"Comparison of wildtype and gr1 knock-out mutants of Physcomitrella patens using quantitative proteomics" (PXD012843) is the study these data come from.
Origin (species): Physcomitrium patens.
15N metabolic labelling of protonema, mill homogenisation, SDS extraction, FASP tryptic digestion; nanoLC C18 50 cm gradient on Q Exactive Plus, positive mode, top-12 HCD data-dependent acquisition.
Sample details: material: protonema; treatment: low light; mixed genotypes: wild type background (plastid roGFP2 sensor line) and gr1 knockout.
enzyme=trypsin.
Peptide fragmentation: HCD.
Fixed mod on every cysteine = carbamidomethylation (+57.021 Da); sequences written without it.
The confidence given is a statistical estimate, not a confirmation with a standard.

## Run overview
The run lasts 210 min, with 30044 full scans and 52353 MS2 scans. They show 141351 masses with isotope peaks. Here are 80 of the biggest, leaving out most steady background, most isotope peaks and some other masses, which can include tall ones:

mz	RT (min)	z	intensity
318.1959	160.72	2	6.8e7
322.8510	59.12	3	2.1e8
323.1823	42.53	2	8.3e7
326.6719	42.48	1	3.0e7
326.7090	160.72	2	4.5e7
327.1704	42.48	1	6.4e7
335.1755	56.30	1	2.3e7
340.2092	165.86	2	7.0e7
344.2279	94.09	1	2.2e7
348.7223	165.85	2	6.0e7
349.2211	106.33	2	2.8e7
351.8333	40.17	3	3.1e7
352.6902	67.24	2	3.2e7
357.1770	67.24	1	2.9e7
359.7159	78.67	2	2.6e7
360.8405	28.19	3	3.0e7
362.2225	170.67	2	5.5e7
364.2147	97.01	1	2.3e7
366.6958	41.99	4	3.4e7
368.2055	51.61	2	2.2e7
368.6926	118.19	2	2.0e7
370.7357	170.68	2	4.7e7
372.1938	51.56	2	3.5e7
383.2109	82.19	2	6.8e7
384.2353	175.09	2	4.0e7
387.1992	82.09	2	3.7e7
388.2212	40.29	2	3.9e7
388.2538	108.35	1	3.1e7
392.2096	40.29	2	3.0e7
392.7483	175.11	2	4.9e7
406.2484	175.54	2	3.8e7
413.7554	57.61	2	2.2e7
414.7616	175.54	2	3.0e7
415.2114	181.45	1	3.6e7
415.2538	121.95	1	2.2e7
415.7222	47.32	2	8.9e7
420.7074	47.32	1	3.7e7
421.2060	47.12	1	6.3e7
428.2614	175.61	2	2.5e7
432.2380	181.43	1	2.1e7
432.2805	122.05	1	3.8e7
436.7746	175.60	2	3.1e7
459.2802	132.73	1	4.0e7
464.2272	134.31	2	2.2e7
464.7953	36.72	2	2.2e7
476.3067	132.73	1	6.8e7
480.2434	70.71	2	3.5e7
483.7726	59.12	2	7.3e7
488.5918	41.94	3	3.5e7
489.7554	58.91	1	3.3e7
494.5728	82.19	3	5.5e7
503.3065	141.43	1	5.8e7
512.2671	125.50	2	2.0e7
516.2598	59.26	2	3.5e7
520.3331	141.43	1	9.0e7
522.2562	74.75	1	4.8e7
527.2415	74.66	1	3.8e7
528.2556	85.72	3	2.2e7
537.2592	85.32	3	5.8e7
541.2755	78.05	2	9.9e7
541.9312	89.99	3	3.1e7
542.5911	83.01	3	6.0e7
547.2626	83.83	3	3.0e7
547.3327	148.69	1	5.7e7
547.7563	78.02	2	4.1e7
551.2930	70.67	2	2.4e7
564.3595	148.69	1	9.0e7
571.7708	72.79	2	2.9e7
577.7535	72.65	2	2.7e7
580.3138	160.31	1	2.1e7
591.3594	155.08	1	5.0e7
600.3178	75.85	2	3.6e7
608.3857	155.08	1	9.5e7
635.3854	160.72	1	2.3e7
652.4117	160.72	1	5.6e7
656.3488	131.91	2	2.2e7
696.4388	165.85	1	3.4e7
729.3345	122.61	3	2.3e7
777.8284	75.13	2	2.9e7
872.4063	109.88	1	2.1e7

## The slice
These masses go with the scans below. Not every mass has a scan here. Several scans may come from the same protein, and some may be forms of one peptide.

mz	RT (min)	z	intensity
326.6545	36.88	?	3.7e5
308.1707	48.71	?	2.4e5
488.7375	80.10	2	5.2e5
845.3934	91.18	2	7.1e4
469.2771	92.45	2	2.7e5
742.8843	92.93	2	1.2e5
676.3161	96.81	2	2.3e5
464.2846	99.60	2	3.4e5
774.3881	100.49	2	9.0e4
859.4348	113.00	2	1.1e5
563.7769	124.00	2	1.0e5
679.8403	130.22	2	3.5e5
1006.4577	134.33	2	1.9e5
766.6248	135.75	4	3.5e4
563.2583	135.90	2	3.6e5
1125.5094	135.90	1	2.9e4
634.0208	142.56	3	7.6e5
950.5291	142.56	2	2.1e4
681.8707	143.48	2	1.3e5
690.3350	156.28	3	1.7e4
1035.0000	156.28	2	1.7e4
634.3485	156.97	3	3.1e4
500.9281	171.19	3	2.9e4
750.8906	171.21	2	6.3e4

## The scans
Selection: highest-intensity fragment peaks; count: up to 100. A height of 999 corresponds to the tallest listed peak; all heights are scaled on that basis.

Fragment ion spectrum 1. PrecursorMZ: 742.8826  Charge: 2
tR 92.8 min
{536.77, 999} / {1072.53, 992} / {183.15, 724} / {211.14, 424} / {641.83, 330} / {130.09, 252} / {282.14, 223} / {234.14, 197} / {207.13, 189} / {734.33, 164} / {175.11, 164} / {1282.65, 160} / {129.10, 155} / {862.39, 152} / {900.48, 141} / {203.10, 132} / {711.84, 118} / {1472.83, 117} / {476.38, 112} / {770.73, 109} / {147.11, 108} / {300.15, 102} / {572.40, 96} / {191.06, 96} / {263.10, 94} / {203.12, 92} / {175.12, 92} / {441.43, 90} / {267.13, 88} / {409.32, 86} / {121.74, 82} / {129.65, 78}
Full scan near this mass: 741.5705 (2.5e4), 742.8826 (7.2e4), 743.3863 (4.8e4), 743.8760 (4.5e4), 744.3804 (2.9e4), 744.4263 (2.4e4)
Labelled peaks: 147.11 (y1) | 234.14 (y2) | 734.33 (y7) | 862.39 (y8) | 1072.53 (y10) | 536.77 (y10++) | 1282.65 (y12) | 641.83 (y12++) | 203.10 (b2) | 300.15 (b3) | 129.10 (y1-H2O) | 130.09 (y1-NH3) | 282.14 (b3-H2O) | 175.11 (a2) | 183.15 (internal PL-CO) | 211.14 (internal PL)
Plausible peptides:
#1 TTPLPLQNEDAASK, confident

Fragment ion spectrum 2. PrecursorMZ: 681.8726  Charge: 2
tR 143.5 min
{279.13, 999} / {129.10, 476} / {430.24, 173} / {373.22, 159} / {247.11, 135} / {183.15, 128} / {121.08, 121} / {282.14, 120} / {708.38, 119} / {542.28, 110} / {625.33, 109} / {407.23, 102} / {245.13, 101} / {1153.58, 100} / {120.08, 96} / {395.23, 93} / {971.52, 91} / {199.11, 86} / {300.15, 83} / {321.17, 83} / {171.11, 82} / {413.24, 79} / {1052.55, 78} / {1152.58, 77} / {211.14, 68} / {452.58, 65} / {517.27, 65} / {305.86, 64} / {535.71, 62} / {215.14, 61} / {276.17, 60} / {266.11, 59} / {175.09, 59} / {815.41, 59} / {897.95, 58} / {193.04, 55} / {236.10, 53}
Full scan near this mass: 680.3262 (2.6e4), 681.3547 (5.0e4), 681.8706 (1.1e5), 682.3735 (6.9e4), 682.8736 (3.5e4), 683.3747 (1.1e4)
Labelled peaks: 279.13 (y2) | 407.23 (y3) | 708.38 (y6) | 1152.58 (y10) | 625.33 (y11++) | 211.14 (b2) | 413.24 (b4) | 517.27 (y9-H2O++) | 395.23 (b4-H2O) | 183.15 (a2) | 171.11 (internal PT-CO) | 199.11 (internal PT) | 245.13 (internal PF) | 276.17 (internal FK) | 282.14 (internal PTT-H2O) | 300.15 (internal PTT) | 373.22 (internal PFK) | 430.24 (internal GPFK) | 542.28 (internal PTTLE) | 120.08 (imm F) | 1153.58 (y10 M+1)
Plausible peptides:
#1 IPTTLEGPFKPY, confident

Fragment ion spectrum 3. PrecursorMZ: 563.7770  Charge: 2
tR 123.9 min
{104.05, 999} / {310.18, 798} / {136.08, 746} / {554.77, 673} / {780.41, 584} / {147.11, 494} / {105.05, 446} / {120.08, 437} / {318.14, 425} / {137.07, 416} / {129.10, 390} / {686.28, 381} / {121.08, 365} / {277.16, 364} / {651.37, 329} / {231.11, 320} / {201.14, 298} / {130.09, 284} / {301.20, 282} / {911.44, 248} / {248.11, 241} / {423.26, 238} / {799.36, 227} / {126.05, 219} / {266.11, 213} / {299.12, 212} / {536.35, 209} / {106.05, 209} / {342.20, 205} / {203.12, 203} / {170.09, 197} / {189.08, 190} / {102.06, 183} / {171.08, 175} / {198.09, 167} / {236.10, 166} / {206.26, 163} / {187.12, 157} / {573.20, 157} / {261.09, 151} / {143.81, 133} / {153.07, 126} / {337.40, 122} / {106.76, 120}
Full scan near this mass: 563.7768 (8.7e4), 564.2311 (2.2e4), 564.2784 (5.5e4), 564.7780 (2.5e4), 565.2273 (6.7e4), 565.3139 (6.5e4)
Labelled peaks: 147.11 (y1) | 310.18 (y2) | 423.26 (y3) | 536.35 (y4) | 651.37 (y5) | 780.41 (y6) | 911.44 (y7) | 129.10 (y1-H2O) | 130.09 (y1-NH3) | 198.09 (b2-H2O) | 573.20 (b5-H2O) | 686.28 (b6-H2O) | 799.36 (b7-H2O) | 554.77 (p-H2O++) | 342.20 (internal DLL) | 102.06 (imm E) | 104.05 (imm M) | 136.08 (imm Y)
Plausible peptides:
#1 QSMEDLLYK, confident

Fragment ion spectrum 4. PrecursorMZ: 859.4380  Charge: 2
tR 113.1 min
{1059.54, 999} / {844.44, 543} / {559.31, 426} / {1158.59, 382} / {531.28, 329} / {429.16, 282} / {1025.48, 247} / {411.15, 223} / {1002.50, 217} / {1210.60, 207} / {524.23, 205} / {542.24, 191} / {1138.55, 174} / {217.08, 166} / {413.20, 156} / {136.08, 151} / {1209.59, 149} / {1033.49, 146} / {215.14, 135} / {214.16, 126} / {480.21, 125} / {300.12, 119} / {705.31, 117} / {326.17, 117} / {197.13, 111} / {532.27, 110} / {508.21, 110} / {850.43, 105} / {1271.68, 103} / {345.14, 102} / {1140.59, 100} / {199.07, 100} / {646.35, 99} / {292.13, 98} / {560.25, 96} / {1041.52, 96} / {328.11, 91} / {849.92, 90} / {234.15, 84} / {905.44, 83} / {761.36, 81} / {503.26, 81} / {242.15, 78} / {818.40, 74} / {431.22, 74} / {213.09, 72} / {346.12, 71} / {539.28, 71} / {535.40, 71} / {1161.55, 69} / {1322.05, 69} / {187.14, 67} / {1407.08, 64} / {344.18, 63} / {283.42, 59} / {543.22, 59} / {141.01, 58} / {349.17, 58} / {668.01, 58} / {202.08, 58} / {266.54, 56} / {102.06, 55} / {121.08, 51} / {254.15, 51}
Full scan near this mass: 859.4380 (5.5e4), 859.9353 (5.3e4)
Labelled peaks: 234.15 (y2) | 349.17 (y3) | 559.31 (y5) | 646.35 (y6) | 844.44 (y8) | 1002.50 (y10) | 1059.54 (y11) | 1158.59 (y12) | 1271.68 (y13) | 217.08 (b2) | 346.12 (b3) | 560.25 (b5) | 1041.52 (y11-H2O) | 1140.59 (y12-H2O) | 199.07 (b2-H2O) | 328.11 (b3-H2O) | 429.16 (b4-H2O) | 542.24 (b5-H2O) | 102.06 (a1) | 532.27 (a5) | 850.43 (p-H2O++) | 187.14 (internal TL-CO) | 197.13 (internal TL-H2O) | 215.14 (internal TL) | 326.17 (internal PID) | 344.18 (internal ETL) | 413.20 (internal SPID) | 431.22 (internal SETL)
Plausible peptides:
#1 ESETLVGGTPTSPIDSK, fairly confident

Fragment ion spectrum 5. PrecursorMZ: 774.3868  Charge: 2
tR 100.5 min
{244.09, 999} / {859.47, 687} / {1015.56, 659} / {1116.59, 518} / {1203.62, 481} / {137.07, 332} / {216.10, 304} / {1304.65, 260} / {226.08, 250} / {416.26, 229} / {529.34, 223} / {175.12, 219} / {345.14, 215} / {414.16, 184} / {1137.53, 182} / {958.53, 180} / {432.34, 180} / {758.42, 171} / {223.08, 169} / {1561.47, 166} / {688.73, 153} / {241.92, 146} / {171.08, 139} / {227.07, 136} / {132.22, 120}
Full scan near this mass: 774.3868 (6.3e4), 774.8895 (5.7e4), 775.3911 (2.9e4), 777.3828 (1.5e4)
Labelled peaks: 175.12 (y1) | 416.26 (y4) | 529.34 (y5) | 758.42 (y7) | 859.47 (y8) | 958.53 (y9) | 1015.56 (y10) | 1116.59 (y11) | 1203.62 (y12) | 244.09 (b2) | 345.14 (b3) | 226.08 (b2-H2O) | 227.07 (b2-NH3) | 414.16 (b4-H2O) | 216.10 (a2)
Plausible peptides:
#1 NETSTGVTNDIGAIR, confident

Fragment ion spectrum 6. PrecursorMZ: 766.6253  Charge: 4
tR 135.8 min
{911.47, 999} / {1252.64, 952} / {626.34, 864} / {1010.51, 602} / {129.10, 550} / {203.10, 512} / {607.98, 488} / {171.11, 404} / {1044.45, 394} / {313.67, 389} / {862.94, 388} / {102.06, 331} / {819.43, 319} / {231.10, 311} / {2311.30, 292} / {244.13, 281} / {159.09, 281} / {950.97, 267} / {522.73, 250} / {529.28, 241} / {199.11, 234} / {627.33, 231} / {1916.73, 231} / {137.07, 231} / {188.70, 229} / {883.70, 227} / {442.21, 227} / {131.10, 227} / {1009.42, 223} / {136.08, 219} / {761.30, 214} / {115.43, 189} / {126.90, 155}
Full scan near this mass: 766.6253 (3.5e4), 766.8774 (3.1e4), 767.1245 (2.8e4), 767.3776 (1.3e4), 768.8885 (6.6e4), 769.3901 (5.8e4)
Labelled peaks: 529.28 (y4) | 626.34 (y5) | 313.67 (y5++) | 1252.64 (y11) | 819.43 (y14++) | 862.94 (y15++) | 911.47 (y16++) | 607.98 (y16+++) | 1010.51 (y18++) | 231.10 (b2) | 1044.45 (b9) | 522.73 (b9++) | 203.10 (a2) | 171.11 (internal PT-CO) | 199.11 (internal PT) | 244.13 (internal DK) | 442.21 (internal PSWA) | 102.06 (imm E) | 159.09 (imm W)
Plausible peptides:
#1 TEDKPTENEPTPSWAKPGTEELPPWAR, fairly confident

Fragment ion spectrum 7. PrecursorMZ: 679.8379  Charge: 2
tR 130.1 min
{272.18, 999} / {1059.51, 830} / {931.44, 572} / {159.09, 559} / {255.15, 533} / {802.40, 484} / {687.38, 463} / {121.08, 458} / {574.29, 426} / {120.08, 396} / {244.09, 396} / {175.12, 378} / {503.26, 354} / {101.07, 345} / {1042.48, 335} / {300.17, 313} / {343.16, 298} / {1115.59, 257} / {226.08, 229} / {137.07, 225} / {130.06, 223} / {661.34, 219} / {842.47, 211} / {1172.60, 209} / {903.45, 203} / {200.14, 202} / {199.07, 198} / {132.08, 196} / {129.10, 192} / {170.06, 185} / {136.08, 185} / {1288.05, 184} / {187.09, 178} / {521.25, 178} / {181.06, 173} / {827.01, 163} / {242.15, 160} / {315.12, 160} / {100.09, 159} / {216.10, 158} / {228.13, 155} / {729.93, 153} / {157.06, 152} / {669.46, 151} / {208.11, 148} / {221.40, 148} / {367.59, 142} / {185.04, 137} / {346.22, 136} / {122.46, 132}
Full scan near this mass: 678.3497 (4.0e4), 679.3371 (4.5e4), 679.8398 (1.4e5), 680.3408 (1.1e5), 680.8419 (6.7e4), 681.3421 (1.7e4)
Labelled peaks: 175.12 (y1) | 503.26 (y4) | 574.29 (y5) | 687.38 (y6) | 802.40 (y7) | 931.44 (y8) | 1059.51 (y9) | 1172.60 (y10) | 300.17 (b2) | 1042.48 (y9-NH3) | 521.25 (y9-H2O++) | 272.18 (a2) | 242.15 (internal LQ) | 101.07 (imm Q) | 159.09 (imm W)
Plausible peptides:
#1 WLQEDLANVDR, confident

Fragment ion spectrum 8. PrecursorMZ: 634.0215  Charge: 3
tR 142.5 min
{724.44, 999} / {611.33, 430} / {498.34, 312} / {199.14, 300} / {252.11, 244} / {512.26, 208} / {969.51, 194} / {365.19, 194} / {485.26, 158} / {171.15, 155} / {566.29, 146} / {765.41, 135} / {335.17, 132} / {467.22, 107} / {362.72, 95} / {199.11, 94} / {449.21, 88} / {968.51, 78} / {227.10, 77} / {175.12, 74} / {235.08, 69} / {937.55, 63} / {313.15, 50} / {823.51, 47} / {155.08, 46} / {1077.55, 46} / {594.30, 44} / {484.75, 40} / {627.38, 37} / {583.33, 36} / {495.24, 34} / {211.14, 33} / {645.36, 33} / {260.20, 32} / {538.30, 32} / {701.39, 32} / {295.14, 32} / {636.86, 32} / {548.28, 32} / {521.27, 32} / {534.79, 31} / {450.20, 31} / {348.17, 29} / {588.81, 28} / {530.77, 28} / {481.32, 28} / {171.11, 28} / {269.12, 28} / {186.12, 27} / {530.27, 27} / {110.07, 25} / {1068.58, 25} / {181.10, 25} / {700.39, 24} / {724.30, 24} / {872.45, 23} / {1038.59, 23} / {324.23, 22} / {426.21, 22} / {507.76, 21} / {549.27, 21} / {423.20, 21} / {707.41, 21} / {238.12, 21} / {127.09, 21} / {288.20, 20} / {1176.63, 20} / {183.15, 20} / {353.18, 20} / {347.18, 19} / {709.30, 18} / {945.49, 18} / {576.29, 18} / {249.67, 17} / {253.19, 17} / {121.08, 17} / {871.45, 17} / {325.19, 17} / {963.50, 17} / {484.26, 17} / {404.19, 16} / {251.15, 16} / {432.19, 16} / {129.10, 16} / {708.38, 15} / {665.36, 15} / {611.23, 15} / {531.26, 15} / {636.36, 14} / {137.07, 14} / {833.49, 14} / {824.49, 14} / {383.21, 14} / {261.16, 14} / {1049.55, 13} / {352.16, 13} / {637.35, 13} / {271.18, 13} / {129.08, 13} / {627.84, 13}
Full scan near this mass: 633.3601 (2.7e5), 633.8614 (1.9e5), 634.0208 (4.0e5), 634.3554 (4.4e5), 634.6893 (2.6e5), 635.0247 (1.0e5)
Labelled peaks: 175.12 (y1) | 288.20 (y2) | 498.34 (y4) | 249.67 (y4++) | 627.38 (y5) | 724.44 (y6) | 362.72 (y6++) | 823.51 (y7) | 937.55 (y8) | 1038.59 (y9) | 645.36 (y12++) | 252.11 (b2) | 365.19 (b3) | 512.26 (b4) | 611.33 (b5) | 708.38 (b6) | 765.41 (b7) | 383.21 (b7++) | 963.50 (b9) | 1077.55 (b10) | 588.81 (b11++) | 271.18 (y2-NH3) | 481.32 (y4-NH3) | 707.41 (y6-NH3) | 636.36 (y12-H2O++) | 235.08 (b2-NH3) | 347.18 (b3-H2O) | 348.17 (b3-NH3) | 495.24 (b4-NH3) | 594.30 (b5-NH3) | 945.49 (b9-H2O) | 530.27 (b10-H2O++) | 530.77 (b10-NH3++) | 484.26 (a4) | 1049.55 (a10) | 127.09 (internal PG-CO) | 155.08 (internal PG) | 171.11 (internal PT-CO) | 181.10 (internal PT-H2O) | 183.15 (internal PI-CO) | 199.11 (internal PT) | 211.14 (internal PI) | 227.10 (internal PE) | 251.15 (internal HL) | 261.16 (internal LF) | 295.14 (internal PTN-H2O) | 313.15 (internal PTN) | 324.23 (internal PIL) | 353.18 (internal PGPT) | 467.22 (internal PGPTN) | 566.29 (internal PGPTNV) | 110.07 (imm H)
Plausible peptides:
#1 NHLFVPGPTNVPEPILR, confident

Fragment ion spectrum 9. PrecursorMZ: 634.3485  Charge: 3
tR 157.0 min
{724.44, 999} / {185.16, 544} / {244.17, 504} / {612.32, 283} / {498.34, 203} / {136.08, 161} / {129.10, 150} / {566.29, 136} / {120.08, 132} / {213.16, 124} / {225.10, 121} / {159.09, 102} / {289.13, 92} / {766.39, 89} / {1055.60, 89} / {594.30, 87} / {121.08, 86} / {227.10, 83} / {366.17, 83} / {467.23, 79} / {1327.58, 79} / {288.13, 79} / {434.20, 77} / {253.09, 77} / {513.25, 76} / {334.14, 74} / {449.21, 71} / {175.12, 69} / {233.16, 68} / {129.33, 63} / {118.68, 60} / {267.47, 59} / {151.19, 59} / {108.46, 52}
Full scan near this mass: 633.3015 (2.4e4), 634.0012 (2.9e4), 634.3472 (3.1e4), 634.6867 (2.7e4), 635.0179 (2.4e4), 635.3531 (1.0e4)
Relative to scan 8, this peptide measures about 0.98 Da heavier. The peaks in common include scan 8's y1, y4 and y6. Shifted by that mass: scan 8's b2 to 253.09, b3 to 366.17, b4 to 513.25, b5 to 612.32, b7 to 766.39.
Labelled peaks: 175.12 (y1) | 498.34 (y4) | 724.44 (y6) | 253.09 (b2) | 366.17 (b3) | 513.25 (b4) | 612.32 (b5) | 766.39 (b7) | 594.30 (b5-H2O) | 225.10 (a2) | 227.10 (internal PE) | 467.23 (internal PGPTN) | 566.29 (internal PGPTNV) | 120.08 (imm F)
Plausible peptides:
#1 N(+0.98)HLFVPGPTNVPEPILR, confident

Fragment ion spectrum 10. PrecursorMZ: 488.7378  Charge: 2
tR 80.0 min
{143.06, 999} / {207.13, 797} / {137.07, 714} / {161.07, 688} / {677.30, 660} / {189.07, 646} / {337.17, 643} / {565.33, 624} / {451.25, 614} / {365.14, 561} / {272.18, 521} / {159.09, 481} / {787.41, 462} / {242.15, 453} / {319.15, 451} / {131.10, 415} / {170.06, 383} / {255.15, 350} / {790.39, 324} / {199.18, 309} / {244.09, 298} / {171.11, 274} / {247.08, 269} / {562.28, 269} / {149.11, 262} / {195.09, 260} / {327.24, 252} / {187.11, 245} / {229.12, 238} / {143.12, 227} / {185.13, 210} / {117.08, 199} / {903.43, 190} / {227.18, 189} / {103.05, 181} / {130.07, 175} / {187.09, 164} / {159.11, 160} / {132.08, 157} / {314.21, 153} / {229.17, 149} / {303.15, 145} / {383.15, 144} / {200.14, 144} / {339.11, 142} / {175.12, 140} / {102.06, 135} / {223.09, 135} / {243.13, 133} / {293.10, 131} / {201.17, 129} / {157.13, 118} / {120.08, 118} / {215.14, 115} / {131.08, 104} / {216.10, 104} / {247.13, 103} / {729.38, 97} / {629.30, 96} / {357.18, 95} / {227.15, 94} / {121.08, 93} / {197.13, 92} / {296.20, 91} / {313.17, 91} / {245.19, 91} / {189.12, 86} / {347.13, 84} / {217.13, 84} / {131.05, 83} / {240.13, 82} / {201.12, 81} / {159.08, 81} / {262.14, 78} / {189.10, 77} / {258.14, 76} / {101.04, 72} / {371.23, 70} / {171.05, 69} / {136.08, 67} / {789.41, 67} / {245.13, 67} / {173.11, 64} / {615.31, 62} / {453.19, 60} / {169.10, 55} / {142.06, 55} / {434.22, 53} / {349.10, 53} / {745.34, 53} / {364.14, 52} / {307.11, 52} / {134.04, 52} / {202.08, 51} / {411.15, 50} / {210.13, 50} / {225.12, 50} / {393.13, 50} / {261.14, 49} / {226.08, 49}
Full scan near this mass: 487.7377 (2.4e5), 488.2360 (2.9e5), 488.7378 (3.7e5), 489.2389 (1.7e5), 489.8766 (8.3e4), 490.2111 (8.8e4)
Labelled peaks: 175.12 (y1) | 434.22 (y3) | 562.28 (y4) | 677.30 (y5) | 790.39 (y6) | 272.18 (a2) | 159.09 (imm W)
Plausible peptides:
#1 WIDQMQR, fairly confident

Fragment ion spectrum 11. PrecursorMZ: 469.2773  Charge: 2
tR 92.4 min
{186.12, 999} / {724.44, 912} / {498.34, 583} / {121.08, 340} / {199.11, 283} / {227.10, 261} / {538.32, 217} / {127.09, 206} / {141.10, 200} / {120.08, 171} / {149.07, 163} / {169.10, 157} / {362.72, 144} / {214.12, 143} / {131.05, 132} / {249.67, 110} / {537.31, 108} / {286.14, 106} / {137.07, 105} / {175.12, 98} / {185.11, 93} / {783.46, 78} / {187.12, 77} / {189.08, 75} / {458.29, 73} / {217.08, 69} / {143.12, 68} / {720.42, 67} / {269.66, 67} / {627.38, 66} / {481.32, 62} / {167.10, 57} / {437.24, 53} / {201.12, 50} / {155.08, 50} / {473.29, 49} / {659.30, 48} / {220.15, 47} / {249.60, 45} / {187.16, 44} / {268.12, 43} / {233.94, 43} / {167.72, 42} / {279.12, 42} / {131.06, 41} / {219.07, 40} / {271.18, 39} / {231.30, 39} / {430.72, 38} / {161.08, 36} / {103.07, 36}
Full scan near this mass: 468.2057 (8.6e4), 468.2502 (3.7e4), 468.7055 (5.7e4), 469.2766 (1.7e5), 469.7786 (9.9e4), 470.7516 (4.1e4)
Against scan 8, this peptide measures about 962.50 Da lighter. The peaks in common include scan 8's y1, y4, y4++, y5, y6 and y6++.
Labelled peaks: 175.12 (y1) | 498.34 (y4) | 249.67 (y4++) | 627.38 (y5) | 724.44 (y6) | 362.72 (y6++) | 214.12 (b2) | 271.18 (y2-NH3) | 481.32 (y4-NH3) | 186.12 (a2) | 199.11 (internal PE-CO) | 227.10 (internal PE)
Plausible peptides:
#1 NVPEPILR, fairly confident

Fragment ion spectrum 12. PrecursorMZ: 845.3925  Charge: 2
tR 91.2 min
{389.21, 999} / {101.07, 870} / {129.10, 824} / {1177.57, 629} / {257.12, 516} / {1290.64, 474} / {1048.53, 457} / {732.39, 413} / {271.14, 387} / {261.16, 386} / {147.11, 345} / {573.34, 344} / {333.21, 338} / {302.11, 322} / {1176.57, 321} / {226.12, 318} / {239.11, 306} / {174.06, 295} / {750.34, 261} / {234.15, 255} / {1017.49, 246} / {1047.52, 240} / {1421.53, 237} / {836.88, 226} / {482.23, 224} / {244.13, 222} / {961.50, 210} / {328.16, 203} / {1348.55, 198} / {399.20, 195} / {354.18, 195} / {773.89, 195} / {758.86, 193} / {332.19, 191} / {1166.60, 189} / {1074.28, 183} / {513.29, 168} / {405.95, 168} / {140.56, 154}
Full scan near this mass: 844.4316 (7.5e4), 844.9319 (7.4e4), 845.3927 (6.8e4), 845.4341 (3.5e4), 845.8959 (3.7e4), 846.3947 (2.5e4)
Labelled peaks: 147.11 (y1) | 261.16 (y2) | 332.19 (y3) | 389.21 (y4) | 573.34 (y6) | 1017.49 (y10) | 758.86 (y14++) | 174.06 (b1) | 302.11 (b2) | 129.10 (y1-H2O) | 244.13 (y2-NH3) | 750.34 (y14-NH3++) | 836.88 (p-NH3++) | 101.07 (imm Q)
Plausible peptides:
#1 (+42.01)-MQQDKDDDVALGANK, confident

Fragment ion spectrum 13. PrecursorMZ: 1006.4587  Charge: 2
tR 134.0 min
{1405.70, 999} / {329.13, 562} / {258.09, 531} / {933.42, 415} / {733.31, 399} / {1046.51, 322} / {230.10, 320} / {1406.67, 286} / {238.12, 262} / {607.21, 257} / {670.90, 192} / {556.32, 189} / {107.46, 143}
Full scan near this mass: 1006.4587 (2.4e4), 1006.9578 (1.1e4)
Labelled peaks: 733.31 (y8) | 933.42 (y10) | 1046.51 (y11) | 1405.70 (y14) | 607.21 (b5) | 230.10 (internal PC-CO) | 258.09 (internal PC) | 329.13 (internal PCA)
Plausible peptides:
#1 YDPCAPVYITVGDGGNGEK, tentative

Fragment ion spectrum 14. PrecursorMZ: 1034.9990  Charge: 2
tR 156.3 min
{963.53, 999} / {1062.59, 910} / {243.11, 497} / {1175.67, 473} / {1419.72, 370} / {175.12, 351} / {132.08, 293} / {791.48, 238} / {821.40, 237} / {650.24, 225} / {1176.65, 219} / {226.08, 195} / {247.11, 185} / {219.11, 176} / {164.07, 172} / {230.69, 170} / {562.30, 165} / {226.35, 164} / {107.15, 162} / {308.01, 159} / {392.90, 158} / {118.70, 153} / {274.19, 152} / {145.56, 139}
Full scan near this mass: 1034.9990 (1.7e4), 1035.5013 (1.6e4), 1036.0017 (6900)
Labelled peaks: 175.12 (y1) | 274.19 (y2) | 791.48 (y6) | 963.53 (y8) | 1062.59 (y9) | 1175.67 (y10) | 243.11 (b2) | 650.24 (b5) | 226.08 (b2-NH3)
Plausible peptides:
#1 NQDEYDEIVGDQIYIVR, confident

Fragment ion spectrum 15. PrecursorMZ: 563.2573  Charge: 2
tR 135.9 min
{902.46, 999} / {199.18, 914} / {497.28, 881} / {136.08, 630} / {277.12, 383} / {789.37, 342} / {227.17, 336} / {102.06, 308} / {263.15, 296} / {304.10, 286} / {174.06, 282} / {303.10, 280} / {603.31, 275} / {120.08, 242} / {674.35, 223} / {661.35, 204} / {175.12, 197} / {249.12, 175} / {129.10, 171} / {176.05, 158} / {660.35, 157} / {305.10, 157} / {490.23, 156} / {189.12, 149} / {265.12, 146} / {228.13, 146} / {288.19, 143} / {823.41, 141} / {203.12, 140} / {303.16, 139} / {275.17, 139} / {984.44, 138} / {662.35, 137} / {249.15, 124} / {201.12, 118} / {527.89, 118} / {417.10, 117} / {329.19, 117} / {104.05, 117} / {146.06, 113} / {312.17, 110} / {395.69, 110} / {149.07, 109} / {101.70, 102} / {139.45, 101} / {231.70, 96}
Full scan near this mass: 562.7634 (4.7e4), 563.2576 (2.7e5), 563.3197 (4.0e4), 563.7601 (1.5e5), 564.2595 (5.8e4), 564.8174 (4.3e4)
Labelled peaks: 175.12 (y1) | 329.19 (y3) | 497.28 (y5) | 249.15 (y5++) | 660.35 (y6) | 823.41 (y7) | 174.06 (b1) | 303.10 (b2) | 312.17 (y3-NH3) | 146.06 (a1) | 102.06 (imm E) | 104.05 (imm M) | 136.08 (imm Y)
Plausible peptides:
#1 (+42.01)-MEYYPAPGR, confident

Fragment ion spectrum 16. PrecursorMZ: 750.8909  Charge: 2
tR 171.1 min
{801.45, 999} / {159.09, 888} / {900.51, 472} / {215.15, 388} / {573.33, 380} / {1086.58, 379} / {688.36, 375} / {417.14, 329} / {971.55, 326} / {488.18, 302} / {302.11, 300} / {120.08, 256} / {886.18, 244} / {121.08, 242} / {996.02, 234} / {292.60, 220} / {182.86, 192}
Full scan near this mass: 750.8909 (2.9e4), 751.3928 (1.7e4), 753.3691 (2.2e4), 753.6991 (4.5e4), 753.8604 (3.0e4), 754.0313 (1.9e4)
Labelled peaks: 573.33 (y5) | 688.36 (y6) | 801.45 (y7) | 900.51 (y8) | 971.55 (y9) | 1086.58 (y10) | 302.11 (internal DW) | 417.14 (internal DWD) | 488.18 (internal DWDA) | 159.09 (imm W)
Plausible peptides:
#1 IDWDAVIDAEVVR, confident

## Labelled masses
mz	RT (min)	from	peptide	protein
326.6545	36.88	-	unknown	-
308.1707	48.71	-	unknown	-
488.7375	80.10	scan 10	WIDQMQR	alanine--glyoxylate transaminase (A9TY57)
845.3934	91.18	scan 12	(+42.01)-MQQDKDDDVALGANK	Uncharacterized protein (A9SPX3)
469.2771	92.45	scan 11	NVPEPILR	alanine--glyoxylate transaminase (A9TY57)
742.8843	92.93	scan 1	TTPLPLQNEDAASK	LHC-related protein (A9SHE3)
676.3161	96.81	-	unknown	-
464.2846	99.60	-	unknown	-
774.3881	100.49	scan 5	NETSTGVTNDIGAIR	a variant or close relative of alanine--glyoxylate transaminase (A9TY57)
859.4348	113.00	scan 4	ESETLVGGTPTSPIDSK	LHC-related protein (A9SHE3)
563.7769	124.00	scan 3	QSMEDLLYK	Purple acid phosphatase (A0A7I4FFY1)
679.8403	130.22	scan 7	WLQEDLANVDR	Purple acid phosphatase (A0A7I4FFY1)
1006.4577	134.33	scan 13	YDPCAPVYITVGDGGNGEK (uncertain)	Purple acid phosphatase (A0A7I4FFY1), if the peptide is right
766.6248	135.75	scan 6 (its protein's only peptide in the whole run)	TEDKPTENEPTPSWAKPGTEELPPWAR	Uncharacterized protein (A0A2K1JS54) (rests on one peptide)
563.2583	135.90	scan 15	(+42.01)-MEYYPAPGR	alanine--glyoxylate transaminase (A9TY57)
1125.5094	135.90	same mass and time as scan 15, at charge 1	(+42.01)-MEYYPAPGR	alanine--glyoxylate transaminase (A9TY57)
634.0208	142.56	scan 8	NHLFVPGPTNVPEPILR	alanine--glyoxylate transaminase (A9TY57)
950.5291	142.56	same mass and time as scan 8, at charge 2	NHLFVPGPTNVPEPILR	alanine--glyoxylate transaminase (A9TY57)
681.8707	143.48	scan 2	IPTTLEGPFKPY	Purple acid phosphatase (A0A7I4FFY1)
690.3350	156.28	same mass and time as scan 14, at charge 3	NQDEYDEIVGDQIYIVR	Purple acid phosphatase (A0A7I4FFY1)
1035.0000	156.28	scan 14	NQDEYDEIVGDQIYIVR	Purple acid phosphatase (A0A7I4FFY1)
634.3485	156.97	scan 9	N(+0.98)HLFVPGPTNVPEPILR	alanine--glyoxylate transaminase (A9TY57)
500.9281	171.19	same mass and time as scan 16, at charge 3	IDWDAVIDAEVVR	LHC-related protein (A9SHE3)
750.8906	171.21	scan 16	IDWDAVIDAEVVR	LHC-related protein (A9SHE3)

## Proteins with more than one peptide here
- Scans 1, 4 and 16: 3 peptides of LHC-related protein (LOC112291867, A9SHE3). These scans cover residues 99-112, 155-171 and 244-256 of its 385 residues.
- Scans 2, 3, 7 and 14: 4 peptides of Purple acid phosphatase (LOC112275952, A0A7I4FFY1). These scans cover residues 99-110, 415-425, 455-463 and 581-597 of its 624 residues. Scan 13 may belong here too.
- Scans 5, 8, 9, 10, 11 and 15: 5 peptides of alanine--glyoxylate transaminase (LOC112274328, A9TY57) or of its close relatives.